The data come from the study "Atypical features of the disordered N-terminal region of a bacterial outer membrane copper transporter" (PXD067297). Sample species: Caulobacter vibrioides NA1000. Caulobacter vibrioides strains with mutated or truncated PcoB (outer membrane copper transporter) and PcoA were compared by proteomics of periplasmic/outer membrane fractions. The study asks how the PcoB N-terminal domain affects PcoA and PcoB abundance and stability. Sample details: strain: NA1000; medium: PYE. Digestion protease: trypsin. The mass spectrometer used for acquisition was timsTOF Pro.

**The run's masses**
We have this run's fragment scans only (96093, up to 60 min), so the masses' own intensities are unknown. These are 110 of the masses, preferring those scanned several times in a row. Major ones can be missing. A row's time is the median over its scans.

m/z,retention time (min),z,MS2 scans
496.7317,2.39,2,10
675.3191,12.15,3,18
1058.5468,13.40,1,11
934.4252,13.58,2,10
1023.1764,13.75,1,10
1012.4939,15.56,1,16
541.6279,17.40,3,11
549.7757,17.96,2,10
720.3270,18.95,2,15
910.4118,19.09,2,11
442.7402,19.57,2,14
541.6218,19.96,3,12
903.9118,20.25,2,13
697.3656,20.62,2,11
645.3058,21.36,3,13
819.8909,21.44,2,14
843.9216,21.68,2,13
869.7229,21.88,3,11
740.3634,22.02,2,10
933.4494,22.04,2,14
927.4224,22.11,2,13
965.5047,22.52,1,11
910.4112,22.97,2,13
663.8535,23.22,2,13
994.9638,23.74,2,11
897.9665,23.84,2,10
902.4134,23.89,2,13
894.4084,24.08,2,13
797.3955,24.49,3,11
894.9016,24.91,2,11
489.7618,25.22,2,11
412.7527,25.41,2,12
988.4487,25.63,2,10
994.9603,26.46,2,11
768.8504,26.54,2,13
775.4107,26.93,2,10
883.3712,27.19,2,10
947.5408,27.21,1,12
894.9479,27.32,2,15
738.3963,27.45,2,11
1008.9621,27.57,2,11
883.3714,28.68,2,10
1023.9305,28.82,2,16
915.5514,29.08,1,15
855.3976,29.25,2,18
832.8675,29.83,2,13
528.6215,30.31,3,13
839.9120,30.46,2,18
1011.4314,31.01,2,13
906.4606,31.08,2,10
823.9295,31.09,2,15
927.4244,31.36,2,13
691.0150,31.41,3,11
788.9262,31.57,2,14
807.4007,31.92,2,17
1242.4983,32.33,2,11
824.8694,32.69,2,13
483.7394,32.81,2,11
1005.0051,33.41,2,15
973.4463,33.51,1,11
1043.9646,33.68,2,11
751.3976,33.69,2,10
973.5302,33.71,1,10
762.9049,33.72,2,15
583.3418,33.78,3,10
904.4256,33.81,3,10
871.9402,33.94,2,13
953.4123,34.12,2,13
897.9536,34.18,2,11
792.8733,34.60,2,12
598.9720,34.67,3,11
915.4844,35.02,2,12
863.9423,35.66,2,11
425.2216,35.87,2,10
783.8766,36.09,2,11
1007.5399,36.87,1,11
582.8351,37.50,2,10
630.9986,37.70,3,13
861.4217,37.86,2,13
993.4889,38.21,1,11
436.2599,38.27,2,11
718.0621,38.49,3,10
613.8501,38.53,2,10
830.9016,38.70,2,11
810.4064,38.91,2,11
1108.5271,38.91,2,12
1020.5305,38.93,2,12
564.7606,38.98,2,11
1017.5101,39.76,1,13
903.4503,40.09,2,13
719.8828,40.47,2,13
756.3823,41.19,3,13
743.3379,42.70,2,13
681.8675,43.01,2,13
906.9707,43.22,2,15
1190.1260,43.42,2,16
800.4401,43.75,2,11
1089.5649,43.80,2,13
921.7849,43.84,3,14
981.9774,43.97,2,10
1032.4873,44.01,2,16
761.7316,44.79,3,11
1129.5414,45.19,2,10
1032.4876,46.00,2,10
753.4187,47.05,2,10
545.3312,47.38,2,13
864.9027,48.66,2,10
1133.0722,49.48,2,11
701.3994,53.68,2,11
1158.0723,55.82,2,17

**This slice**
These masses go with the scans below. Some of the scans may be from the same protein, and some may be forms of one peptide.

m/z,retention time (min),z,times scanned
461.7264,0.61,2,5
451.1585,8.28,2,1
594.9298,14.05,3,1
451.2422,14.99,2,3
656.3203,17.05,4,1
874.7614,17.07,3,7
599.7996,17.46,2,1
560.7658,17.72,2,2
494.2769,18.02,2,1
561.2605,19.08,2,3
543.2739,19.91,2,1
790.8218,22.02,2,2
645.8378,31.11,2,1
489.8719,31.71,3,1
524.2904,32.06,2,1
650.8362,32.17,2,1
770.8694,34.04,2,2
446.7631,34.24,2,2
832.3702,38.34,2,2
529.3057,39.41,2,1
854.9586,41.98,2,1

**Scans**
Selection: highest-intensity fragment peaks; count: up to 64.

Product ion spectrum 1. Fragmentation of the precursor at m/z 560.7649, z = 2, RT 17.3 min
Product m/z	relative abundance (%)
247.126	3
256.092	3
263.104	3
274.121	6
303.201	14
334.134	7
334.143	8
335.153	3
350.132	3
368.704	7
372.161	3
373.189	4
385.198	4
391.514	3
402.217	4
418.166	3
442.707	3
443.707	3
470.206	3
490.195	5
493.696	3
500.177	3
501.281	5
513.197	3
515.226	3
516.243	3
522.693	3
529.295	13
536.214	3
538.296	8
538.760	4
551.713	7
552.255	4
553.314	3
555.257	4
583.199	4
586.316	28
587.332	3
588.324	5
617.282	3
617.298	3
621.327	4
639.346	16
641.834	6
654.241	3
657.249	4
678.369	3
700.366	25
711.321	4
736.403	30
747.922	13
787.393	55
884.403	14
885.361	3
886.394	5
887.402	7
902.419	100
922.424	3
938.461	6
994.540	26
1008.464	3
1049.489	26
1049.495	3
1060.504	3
Candidate sequences:
* AFDSNGPEGVK - confident, 99%
Protein: DUF4167 domain-containing protein (CCNA_00920, A0A0H3C6N5)
Annotated peaks: 303.201 [y3], 529.295 [y5], 586.316 [y6], 700.366 [y7], 787.393 [y8], 902.419 [y9], 1049.489 [y10], 334.143 [b3], 385.198 [y8-18^2], 884.403 [y9-18], 442.707 [y9-18^2], 516.243 [y10-18^2], 552.255 [prec-17^2], 263.104 [FD internal], 350.132 [FDS internal]

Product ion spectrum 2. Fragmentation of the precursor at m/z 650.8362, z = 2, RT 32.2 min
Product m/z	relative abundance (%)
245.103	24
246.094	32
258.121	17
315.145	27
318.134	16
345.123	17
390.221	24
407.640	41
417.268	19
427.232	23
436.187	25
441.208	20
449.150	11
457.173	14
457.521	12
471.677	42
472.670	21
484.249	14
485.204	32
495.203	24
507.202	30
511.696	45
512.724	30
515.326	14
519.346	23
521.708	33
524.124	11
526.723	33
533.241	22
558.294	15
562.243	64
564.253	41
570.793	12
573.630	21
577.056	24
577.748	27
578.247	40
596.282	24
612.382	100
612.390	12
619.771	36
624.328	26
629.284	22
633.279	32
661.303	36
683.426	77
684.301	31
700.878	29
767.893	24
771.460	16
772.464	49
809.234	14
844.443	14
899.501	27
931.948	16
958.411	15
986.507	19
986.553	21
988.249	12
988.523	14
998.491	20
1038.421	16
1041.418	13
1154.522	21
Candidate sequences:
* GWASESAPVGALR - probable, 90%
Protein: Acyl-CoA dehydrogenase, short-chain specific (CCNA_02129, A0A0H3C889)
Annotated peaks: 515.326 [y5], 612.382 [y6], 683.426 [y7], 899.501 [y9], 315.145 [b3]

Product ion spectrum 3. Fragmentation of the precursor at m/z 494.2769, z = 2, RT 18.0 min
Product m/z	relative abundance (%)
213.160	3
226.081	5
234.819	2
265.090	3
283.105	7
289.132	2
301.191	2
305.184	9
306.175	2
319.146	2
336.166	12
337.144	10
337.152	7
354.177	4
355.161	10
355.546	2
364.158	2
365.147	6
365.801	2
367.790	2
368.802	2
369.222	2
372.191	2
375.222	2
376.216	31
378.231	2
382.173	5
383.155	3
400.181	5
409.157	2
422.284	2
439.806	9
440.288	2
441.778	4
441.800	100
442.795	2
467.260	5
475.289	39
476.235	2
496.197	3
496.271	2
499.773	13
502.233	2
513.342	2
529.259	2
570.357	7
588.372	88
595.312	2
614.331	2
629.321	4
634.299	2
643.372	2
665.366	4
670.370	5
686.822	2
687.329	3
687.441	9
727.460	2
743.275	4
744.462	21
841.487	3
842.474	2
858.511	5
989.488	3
Candidate sequences:
* ENGVIVATGK - confident, 99%
Protein: Flagellar hook protein FlgE (flgE, P35806)
Annotated peaks: 305.184 [y3], 376.216 [y4], 475.289 [y5], 588.372 [y6], 687.441 [y7], 744.462 [y8], 858.511 [y9], 400.181 [b4], 570.357 [y6-18], 841.487 [y9-17], 226.081 [b2-18], 283.105 [b3-18], 382.173 [b4-18], 383.155 [b4-17], 595.312 [b6-17], 665.366 [b7-18], 372.191 [a4], 213.160 [VI internal]

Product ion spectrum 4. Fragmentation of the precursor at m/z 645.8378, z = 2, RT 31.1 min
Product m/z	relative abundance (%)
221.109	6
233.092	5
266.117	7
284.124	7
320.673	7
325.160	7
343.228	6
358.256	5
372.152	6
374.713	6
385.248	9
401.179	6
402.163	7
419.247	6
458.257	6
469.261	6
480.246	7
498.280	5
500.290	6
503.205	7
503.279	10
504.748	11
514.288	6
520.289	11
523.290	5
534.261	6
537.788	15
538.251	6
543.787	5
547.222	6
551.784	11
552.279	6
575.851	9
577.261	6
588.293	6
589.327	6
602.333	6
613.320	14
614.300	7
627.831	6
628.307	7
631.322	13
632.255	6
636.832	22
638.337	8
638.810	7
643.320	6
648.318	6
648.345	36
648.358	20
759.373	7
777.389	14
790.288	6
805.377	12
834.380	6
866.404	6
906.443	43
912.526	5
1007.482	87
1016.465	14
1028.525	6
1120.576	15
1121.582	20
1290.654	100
Candidate sequences:
* AVLTEEQTMLR - confident, 99%
Protein: Acyl-CoA dehydrogenase, short-chain specific (CCNA_02129, A0A0H3C889)
Annotated peaks: 419.247 [y3], 520.289 [y4], 648.345 [y5], 777.389 [y6], 906.443 [y7], 1007.482 [y8], 1120.576 [y9], 385.248 [b4], 514.288 [b5], 643.320 [b6], 631.322 [y5-17], 759.373 [y6-18], 551.784 [y9-18^2], 552.279 [y9-17^2], 636.832 [prec-18^2], 1121.582 [y9 13C]

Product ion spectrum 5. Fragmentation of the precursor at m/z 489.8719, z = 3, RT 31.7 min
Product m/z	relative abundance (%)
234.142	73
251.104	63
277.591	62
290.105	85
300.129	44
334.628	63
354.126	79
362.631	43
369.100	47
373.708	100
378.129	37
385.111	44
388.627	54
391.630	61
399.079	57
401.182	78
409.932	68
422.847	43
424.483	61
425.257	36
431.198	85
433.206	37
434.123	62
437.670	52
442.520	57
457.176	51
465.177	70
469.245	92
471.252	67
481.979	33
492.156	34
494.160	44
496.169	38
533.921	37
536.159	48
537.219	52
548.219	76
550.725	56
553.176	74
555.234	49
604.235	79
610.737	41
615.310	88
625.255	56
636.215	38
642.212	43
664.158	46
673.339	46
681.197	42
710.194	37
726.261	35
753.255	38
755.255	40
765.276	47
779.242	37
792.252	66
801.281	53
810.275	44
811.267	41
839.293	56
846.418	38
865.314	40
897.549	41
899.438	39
Candidate sequences: no reliable match

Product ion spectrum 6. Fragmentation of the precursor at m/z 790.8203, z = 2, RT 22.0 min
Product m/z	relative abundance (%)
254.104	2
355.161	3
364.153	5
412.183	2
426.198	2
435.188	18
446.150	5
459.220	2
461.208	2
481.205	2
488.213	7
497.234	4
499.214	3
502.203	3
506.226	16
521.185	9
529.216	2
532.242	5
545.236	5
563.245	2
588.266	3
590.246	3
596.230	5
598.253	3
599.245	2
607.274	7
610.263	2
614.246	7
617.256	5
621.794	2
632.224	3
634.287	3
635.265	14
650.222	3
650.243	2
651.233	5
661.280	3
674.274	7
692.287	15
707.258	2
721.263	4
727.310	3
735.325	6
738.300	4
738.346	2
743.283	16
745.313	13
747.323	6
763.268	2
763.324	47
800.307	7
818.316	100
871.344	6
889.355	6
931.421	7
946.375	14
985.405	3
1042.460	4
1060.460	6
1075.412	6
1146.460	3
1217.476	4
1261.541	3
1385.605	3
Candidate sequences:
* SFEAAEGAPAEGGSDEG - confident, 99%
Protein: DUF4167 domain-containing protein (CCNA_00920, A0A0H3C6N5)
Annotated peaks: 521.185 [y6], 650.222 [y7], 721.263 [y8], 818.316 [y9], 889.355 [y10], 946.375 [y11], 1075.412 [y12], 1146.460 [y13], 1217.476 [y14], 364.153 [b3], 435.188 [b4], 506.226 [b5], 635.265 [b6], 692.287 [b7], 763.324 [b8], 931.421 [b10], 1060.460 [b11], 1261.541 [b14], 446.150 [y5-18], 632.224 [y7-18], 800.307 [y9-18], 871.344 [y10-18], 488.213 [b5-18], 617.256 [b6-18], 674.274 [b7-18], 745.313 [b8-18], 1042.460 [b11-18], 607.274 [a6], 355.161 [EGAP internal], 412.183 [PAEGG internal], 499.214 [PAEGGS internal]

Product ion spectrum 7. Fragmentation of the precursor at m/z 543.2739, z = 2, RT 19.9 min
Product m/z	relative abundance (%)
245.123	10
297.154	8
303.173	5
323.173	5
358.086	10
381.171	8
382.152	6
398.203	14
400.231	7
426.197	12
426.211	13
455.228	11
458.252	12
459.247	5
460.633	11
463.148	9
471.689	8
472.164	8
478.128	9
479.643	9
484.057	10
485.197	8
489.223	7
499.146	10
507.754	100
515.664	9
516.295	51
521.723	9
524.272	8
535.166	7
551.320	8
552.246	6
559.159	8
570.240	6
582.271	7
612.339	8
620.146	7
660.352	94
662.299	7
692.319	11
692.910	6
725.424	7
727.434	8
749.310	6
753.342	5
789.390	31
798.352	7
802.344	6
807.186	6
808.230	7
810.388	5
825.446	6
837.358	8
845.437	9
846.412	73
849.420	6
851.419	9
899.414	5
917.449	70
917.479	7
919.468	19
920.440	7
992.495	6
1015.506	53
Candidate sequences:
* APAGEGSPMLR - confident, 99%
Protein: DUF4167 domain-containing protein (CCNA_00920, A0A0H3C6N5)
Annotated peaks: 516.295 [y4], 660.352 [y6], 789.390 [y7], 846.412 [y8], 917.449 [y9], 507.754 [y10^2], 297.154 [b4], 426.197 [b5], 398.203 [a5]

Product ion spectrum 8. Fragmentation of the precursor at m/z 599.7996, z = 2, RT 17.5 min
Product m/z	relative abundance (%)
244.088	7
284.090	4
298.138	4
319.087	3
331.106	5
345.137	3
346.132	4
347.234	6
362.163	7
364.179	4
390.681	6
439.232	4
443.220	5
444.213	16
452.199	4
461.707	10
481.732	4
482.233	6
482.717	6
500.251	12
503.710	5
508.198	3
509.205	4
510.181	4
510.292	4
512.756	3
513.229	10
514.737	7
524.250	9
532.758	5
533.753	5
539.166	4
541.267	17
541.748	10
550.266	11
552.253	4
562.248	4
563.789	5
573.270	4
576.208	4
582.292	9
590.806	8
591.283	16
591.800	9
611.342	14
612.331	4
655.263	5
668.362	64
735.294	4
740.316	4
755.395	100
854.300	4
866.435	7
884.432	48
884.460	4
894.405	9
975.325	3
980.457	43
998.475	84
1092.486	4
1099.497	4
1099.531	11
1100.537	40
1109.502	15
Candidate sequences:
* VTNESGTYSLK - confident, 99%
Protein: Flagellar hook protein FlgE (flgE, P35806)
Annotated peaks: 347.234 [y3], 510.292 [y4], 611.342 [y5], 668.362 [y6], 755.395 [y7], 884.432 [y8], 998.475 [y9], 1099.531 [y10], 550.266 [y10^2], 444.213 [b4], 866.435 [y8-18], 980.457 [y9-18], 541.267 [y10-18^2], 541.748 [y10-17^2], 298.138 [b3-17], 513.229 [b5-18], 590.806 [prec-18^2], 591.283 [prec-17^2]

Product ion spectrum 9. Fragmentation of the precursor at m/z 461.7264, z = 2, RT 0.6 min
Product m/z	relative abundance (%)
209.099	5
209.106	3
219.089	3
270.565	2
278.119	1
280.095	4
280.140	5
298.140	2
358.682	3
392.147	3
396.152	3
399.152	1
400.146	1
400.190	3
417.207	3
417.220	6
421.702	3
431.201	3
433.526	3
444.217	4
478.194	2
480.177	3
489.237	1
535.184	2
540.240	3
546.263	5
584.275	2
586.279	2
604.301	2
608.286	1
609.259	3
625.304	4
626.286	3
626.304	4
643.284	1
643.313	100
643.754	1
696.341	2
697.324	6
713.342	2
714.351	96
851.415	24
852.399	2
Candidate sequences:
* AHAPENQR - confident, 99%
Protein: Cytochrome cbb3 oxidase, cytochrome c subunit ccoO (ccoO, A0A0H3C6N3)
Annotated peaks: 417.220 [y3], 546.263 [y4], 643.313 [y5], 714.351 [y6], 851.415 [y7], 209.106 [b2], 280.140 [b3], 400.190 [y3-17], 625.304 [y5-18], 626.286 [y5-17], 696.341 [y6-18], 697.324 [y6-17], 417.207 [y7-18^2], 298.140 [APE internal]

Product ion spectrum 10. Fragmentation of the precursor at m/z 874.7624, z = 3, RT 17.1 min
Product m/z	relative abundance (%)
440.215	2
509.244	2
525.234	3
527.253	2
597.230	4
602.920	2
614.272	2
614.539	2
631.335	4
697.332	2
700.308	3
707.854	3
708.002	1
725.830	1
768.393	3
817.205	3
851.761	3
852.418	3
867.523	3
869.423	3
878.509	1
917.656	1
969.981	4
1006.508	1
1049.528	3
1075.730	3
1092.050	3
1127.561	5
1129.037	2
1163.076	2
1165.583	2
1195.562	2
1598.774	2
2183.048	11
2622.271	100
Candidate sequences:
* APEAASSAPAAEAAPASDDGEEVKKPR - possible, 60%
Protein: DUF4167 domain-containing protein (CCNA_00920, A0A0H3C6N5), if the peptide is right
Annotated peaks: 2183.048 [y22], 1092.050 [y22^2], 1127.561 [y23^2], 1163.076 [y24^2], 440.215 [b5], 527.253 [b6], 614.272 [b7], 1195.562 [b14], 509.244 [b6-18], 2622.271 [prec]

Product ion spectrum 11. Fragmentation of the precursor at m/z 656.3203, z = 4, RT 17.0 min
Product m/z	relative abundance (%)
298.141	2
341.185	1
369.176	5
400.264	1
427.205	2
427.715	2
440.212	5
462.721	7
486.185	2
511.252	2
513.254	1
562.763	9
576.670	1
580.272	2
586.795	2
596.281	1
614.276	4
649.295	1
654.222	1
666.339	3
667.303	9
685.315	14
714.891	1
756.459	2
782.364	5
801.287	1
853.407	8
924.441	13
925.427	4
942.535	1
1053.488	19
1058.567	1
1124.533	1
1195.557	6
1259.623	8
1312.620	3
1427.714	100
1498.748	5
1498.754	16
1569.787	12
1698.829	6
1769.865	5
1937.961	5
Candidate sequences:
* APEAASSAPAAEAAPASDDGEEVKKPR - probable, 90%
* PAEAASSAPAAEAAPASDDGEEVKKPR - unlikely, 5%
Protein: DUF4167 domain-containing protein (CCNA_00920, A0A0H3C6N5)
Annotated peaks for the leading candidate: 400.264 [y3], 942.535 [y8], 586.795 [y10^2], 1259.623 [y11], 1427.714 [y13], 1498.748 [y14], 1569.787 [y15], 1698.829 [y16], 1769.865 [y17], 1937.961 [y19], 298.141 [b3], 369.176 [b4], 440.212 [b5], 614.276 [b7], 685.315 [b8], 782.364 [b9], 853.407 [b10], 924.441 [b11], 1053.488 [b12], 1124.533 [b13], 1195.557 [b14], 667.303 [b8-18], 486.185 [PASDD internal], 511.252 [PAAEAA internal]

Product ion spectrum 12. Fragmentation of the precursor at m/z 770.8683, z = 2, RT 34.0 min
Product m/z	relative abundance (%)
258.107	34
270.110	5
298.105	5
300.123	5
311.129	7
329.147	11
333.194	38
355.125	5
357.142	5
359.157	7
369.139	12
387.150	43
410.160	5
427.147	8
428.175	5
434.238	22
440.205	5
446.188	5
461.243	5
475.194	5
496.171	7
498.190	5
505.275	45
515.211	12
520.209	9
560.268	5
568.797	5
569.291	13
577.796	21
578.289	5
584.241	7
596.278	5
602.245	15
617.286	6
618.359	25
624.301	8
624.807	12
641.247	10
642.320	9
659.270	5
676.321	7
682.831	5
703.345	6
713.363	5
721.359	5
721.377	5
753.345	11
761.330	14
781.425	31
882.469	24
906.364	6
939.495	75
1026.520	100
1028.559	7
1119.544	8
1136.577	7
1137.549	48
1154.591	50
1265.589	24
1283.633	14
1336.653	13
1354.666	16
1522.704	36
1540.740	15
Candidate sequences:
* DAAEQSGTYLATWK - confident, 99%
Protein: DUF4440 domain-containing protein (CCNA_01138, A0A0H3C5P9)
Annotated peaks: 333.194 [y2], 434.238 [y3], 505.275 [y4], 618.359 [y5], 781.425 [y6], 882.469 [y7], 939.495 [y8], 1026.520 [y9], 1154.591 [y10], 577.796 [y10^2], 1283.633 [y11], 642.320 [y11^2], 1354.666 [y12], 713.363 [y13^2], 258.107 [b3], 387.150 [b4], 515.211 [b5], 602.245 [b6], 659.270 [b7], 461.243 [y8-18^2], 1136.577 [y10-18], 1137.549 [y10-17], 568.797 [y10-18^2], 569.291 [y10-17^2], 1336.653 [y12-18], 369.139 [b4-18], 498.190 [b5-17], 584.241 [b6-18], 641.247 [b7-18], 906.364 [b9-17], 359.157 [a4], 1540.740 [prec], 329.147 [AEQ internal]

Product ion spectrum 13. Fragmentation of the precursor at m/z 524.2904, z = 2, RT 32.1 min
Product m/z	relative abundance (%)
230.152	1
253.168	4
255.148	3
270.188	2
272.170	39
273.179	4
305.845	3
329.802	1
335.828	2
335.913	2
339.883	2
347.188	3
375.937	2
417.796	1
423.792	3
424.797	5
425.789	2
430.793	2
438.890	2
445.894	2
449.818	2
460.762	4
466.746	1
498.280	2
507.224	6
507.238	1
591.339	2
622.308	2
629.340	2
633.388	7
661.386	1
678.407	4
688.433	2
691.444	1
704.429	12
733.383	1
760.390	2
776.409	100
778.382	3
Candidate sequences:
* LRPFFDPR - likely, 70%
Protein: DUF4440 domain-containing protein (CCNA_01138, A0A0H3C5P9), if the peptide is right
Annotated peaks: 272.170 [y2], 778.382 [y6], 270.188 [b2], 661.386 [b5], 776.409 [b6], 255.148 [y2-17], 760.390 [y6-18], 253.168 [b2-17], 507.224 [PFFD internal]

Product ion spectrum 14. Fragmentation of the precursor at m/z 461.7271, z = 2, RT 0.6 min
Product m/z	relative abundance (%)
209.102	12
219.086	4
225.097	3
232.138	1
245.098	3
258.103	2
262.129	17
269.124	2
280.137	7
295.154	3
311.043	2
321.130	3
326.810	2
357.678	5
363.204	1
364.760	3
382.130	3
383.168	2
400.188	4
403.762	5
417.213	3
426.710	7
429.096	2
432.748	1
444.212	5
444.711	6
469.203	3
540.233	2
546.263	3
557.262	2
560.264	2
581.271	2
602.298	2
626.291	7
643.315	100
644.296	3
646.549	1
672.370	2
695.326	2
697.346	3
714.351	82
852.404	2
The same precursor as scan 9 and at about the same time. The peaks in common include scan 9's b2, b3, y3, y4, y5 and y6.
Candidate sequences:
* AHAPENQR - confident, 99%
Protein: Cytochrome cbb3 oxidase, cytochrome c subunit ccoO (ccoO, A0A0H3C6N3)
Annotated peaks: 417.213 [y3], 546.263 [y4], 643.315 [y5], 714.351 [y6], 357.678 [y6^2], 209.102 [b2], 280.137 [b3], 400.188 [y3-17], 626.291 [y5-17], 262.129 [b3-18], 469.203 [PENQ internal]

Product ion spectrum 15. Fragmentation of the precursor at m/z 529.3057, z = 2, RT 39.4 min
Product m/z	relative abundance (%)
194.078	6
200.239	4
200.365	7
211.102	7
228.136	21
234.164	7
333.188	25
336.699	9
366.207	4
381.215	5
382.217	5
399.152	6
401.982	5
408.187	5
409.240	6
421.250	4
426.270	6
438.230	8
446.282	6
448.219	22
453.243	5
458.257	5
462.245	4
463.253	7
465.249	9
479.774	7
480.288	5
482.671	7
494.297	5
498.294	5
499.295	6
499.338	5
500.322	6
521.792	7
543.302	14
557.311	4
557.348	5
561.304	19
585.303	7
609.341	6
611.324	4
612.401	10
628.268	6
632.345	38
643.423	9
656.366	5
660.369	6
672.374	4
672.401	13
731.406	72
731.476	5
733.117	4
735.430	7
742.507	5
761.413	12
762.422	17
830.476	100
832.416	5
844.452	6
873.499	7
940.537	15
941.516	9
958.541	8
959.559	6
Candidate sequences:
* VQVVALDWK - confident, 99%
Protein: Ubiquinol oxidase subunit 2 (qoxA, A0A0H3C994)
Annotated peaks: 333.188 [y2], 448.219 [y3], 561.304 [y4], 632.345 [y5], 731.406 [y6], 366.207 [y6^2], 830.476 [y7], 958.541 [y8], 479.774 [y8^2], 228.136 [b2], 426.270 [b4], 543.302 [y4-18], 940.537 [y8-18], 941.516 [y8-17], 409.240 [b4-17], 480.288 [b5-17]

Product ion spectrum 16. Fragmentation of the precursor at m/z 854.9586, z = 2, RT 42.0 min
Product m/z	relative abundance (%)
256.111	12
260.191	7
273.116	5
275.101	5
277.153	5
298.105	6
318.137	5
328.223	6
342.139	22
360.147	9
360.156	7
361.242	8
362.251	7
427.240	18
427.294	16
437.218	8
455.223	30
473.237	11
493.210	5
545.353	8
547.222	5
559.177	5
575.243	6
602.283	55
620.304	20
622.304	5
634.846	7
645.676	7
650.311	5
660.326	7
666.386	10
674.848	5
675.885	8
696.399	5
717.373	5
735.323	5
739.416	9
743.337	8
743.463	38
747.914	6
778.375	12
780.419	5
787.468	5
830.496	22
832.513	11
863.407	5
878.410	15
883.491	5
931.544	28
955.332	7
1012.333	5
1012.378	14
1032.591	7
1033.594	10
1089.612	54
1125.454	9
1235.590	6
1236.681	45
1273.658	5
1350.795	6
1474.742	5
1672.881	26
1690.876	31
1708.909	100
Candidate sequences:
* NTGSLFGTTSPTAITIK - confident, 99%
Protein: Flagellar hook protein FlgE (flgE, P35806)
Annotated peaks: 361.242 [y3], 743.463 [y7], 830.496 [y8], 931.544 [y9], 1032.591 [y10], 1089.612 [y11], 1236.681 [y12], 273.116 [b3], 360.147 [b4], 473.237 [b5], 620.304 [b6], 778.375 [b8], 1235.590 [b13], 666.386 [y13-18^2], 342.139 [b4-18], 455.223 [b5-18], 1708.909 [prec], 328.223 [ITI internal], 1033.594 [y10 13C]

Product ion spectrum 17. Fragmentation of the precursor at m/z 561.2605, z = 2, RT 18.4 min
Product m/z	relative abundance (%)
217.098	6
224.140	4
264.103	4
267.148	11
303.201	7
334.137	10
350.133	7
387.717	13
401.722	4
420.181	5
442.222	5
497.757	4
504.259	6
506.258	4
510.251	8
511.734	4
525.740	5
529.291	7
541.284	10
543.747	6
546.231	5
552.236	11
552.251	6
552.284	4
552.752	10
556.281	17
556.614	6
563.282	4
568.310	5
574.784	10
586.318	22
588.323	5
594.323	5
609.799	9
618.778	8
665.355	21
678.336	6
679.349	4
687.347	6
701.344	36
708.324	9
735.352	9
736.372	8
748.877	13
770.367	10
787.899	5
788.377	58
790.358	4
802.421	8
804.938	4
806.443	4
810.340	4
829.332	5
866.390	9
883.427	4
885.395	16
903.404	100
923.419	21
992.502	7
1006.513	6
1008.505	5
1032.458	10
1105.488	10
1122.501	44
Compared with scan 1, the neutral mass is about 0.99 Da heavier. Recurring here: scan 1's b3, y3, y5 and y6. Shifted by that mass: scan 1's y7 to 701.344, y8 to 788.377, y9 to 903.404.
Candidate sequences:
* AFDSN[Deamidated]GPEGVK - confident, 99%
Protein: DUF4167 domain-containing protein (CCNA_00920, A0A0H3C6N5)
Annotated peaks: 303.201 [y3], 529.291 [y5], 586.318 [y6], 701.344 [y7], 788.377 [y8], 903.404 [y9], 525.740 [y10^2], 334.137 [b3], 568.310 [y6-18], 770.367 [y8-18], 885.395 [y9-18], 1032.458 [y10-18], 552.251 [prec-18^2], 552.752 [prec-17^2], 350.133 [FDS internal]

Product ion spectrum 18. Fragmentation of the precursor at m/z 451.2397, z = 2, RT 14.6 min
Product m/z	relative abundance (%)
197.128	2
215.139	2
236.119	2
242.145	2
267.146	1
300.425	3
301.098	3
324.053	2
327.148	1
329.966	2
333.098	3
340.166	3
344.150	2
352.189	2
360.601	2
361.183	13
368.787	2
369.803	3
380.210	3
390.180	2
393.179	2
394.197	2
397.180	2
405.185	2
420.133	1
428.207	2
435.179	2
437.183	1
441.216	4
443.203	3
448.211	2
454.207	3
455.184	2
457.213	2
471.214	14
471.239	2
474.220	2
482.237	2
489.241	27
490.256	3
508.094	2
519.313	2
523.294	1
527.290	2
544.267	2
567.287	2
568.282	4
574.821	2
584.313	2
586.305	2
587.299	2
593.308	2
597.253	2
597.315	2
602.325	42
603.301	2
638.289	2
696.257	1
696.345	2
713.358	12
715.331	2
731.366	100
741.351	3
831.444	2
Candidate sequences:
* AVELQGER - confident, 99%
Protein: TIGR02444 family protein (CCNA_03398, A0A0H3CC77)
Annotated peaks: 361.183 [y3], 489.241 [y4], 602.325 [y5], 731.366 [y6], 471.239 [y4-18], 236.119 [y4-18^2], 584.313 [y5-18], 713.358 [y6-18], 523.294 [b5-18]

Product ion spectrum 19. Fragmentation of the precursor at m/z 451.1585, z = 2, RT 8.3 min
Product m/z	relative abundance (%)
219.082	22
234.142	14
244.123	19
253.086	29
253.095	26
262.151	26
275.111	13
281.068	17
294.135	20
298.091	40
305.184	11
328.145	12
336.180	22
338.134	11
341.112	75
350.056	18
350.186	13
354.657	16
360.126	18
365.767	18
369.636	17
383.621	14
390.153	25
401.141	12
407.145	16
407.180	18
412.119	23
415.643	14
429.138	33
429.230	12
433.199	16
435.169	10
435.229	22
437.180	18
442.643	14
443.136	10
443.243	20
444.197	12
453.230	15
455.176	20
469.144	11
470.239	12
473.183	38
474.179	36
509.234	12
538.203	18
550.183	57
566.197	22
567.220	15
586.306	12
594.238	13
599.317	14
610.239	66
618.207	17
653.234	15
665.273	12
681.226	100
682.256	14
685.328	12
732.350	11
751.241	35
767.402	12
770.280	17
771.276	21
Candidate sequences:
* MC[Carbamidomethyl]HHDMA - probable, 95%
Protein: Ubiquinol oxidase subunit 2 (qoxA, A0A0H3C994)
Annotated peaks: 473.183 [y4], 610.239 [y5], 770.280 [y6], 429.138 [b3], 566.197 [b4], 681.226 [b5], 341.112 [b5^2], 455.176 [y4-18], 401.141 [a3], 538.203 [a4], 653.234 [a5], 442.643 [prec-17^2], 390.153 [HHD internal], 550.183 [C[Carbamidomethyl]HHD internal]

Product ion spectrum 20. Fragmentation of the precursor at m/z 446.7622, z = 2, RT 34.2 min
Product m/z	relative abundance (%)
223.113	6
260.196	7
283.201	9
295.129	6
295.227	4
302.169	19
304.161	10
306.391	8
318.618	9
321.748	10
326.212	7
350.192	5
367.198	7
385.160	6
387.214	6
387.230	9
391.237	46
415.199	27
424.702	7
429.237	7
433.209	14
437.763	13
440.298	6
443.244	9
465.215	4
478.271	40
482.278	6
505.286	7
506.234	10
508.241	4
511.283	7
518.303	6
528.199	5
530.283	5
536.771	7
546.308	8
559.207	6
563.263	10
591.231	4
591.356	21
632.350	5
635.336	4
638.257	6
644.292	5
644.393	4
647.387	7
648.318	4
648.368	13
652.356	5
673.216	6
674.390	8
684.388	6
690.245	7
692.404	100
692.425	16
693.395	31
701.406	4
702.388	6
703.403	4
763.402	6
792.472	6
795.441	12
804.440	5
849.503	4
Candidate sequences:
* TVTLSMLK - confident, 99%
Protein: Flagellar hook protein FlgE (flgE, P35806)
Annotated peaks: 260.196 [y2], 391.237 [y3], 478.271 [y4], 591.356 [y5], 692.404 [y6], 302.169 [b3], 674.390 [y6-18], 387.230 [y7-18^2], 437.763 [prec-18^2], 433.209 [TLSM internal]

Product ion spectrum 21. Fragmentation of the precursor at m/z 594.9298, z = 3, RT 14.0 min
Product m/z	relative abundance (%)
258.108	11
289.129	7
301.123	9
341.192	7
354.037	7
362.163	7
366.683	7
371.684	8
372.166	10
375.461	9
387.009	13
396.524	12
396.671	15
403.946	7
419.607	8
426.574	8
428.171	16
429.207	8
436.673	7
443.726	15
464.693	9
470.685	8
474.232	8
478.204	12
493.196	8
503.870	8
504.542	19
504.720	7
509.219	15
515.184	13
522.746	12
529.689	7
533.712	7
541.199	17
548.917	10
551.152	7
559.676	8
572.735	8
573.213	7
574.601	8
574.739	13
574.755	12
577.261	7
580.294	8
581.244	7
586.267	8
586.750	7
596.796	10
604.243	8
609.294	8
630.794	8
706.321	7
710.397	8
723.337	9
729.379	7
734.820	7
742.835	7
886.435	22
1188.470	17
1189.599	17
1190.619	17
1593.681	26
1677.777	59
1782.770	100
Candidate sequences: no peptide assigned

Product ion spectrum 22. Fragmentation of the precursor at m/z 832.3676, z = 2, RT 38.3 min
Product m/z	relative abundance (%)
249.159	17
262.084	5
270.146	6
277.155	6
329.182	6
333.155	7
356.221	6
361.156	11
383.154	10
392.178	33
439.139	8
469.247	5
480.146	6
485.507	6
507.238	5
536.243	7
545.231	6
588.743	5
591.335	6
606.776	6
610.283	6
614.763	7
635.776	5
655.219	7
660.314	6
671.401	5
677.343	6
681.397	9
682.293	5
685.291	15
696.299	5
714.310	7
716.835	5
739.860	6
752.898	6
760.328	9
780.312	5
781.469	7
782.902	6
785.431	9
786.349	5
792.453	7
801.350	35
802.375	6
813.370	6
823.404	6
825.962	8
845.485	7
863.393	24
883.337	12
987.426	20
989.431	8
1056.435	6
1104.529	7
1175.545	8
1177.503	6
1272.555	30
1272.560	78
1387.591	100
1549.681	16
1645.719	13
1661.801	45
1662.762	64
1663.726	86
Candidate sequences:
* LYDPSTWSMSDYAK - probable, 90%
Protein: Flagellar hook protein FlgE (flgE, P35806)
Annotated peaks: 714.310 [y6], 801.350 [y7], 987.426 [y8], 1272.555 [y11], 1387.591 [y12], 277.155 [b2], 392.178 [b3], 863.393 [b7], 696.299 [y6-18], 685.291 [y12-18^2], 249.159 [a2], 1663.726 [prec]

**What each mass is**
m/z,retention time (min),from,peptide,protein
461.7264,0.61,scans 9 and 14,AHAPENQR,ccoO
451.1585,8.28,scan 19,MC[Carbamidomethyl]HHDMA,qoxA
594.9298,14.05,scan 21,unassigned,-
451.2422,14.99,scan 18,AVELQGER,TIGR02444 family protein (A0A0H3CC77)
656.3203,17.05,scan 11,APEAASSAPAAEAAPASDDGEEVKKPR,DUF4167 domain-containing protein (A0A0H3C6N5)
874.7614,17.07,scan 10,APEAASSAPAAEAAPASDDGEEVKKPR (uncertain),"DUF4167 domain-containing protein (A0A0H3C6N5), if the peptide is right"
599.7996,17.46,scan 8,VTNESGTYSLK,flgE
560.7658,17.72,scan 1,AFDSNGPEGVK,DUF4167 domain-containing protein (A0A0H3C6N5)
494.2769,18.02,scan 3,ENGVIVATGK,flgE
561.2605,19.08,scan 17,AFDSN[Deamidated]GPEGVK,DUF4167 domain-containing protein (A0A0H3C6N5)
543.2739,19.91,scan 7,APAGEGSPMLR,DUF4167 domain-containing protein (A0A0H3C6N5)
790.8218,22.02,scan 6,SFEAAEGAPAEGGSDEG,DUF4167 domain-containing protein (A0A0H3C6N5)
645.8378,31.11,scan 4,AVLTEEQTMLR,"Acyl-CoA dehydrogenase, short-chain specific (A0A0H3C889)"
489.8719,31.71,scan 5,unassigned,-
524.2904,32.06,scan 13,LRPFFDPR (uncertain),"DUF4440 domain-containing protein (A0A0H3C5P9), if the peptide is right"
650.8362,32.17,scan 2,GWASESAPVGALR,"Acyl-CoA dehydrogenase, short-chain specific (A0A0H3C889)"
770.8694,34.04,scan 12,DAAEQSGTYLATWK,DUF4440 domain-containing protein (A0A0H3C5P9)
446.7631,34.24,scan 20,TVTLSMLK,flgE
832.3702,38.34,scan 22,LYDPSTWSMSDYAK,flgE
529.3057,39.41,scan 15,VQVVALDWK,qoxA
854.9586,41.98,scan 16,NTGSLFGTTSPTAITIK,flgE

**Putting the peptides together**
- Scans 1, 6, 7, 11 and 17: 4 peptides of DUF4167 domain-containing protein (CCNA_00920, A0A0H3C6N5). These scans cover residues 31-41, 291-301, 321-347 and 354-370 of its 370 residues. Scan 10 may belong here too.
- Scans 2 and 4: 2 peptides of Acyl-CoA dehydrogenase, short-chain specific (CCNA_02129, A0A0H3C889). These scans cover residues 2-12 and 17-29 of its 377 residues.
- Scans 3, 8, 16, 20 and 22: 5 peptides of Flagellar hook protein FlgE (flgE, P35806). These scans cover residues 237-246, 308-321, 346-353, 394-410 and 523-533 of its 591 residues.
- Scans 15 and 19: 2 peptides of Ubiquinol oxidase subunit 2 (qoxA, A0A0H3C994). These scans cover residues 141-149 and 297-303 of its 353 residues.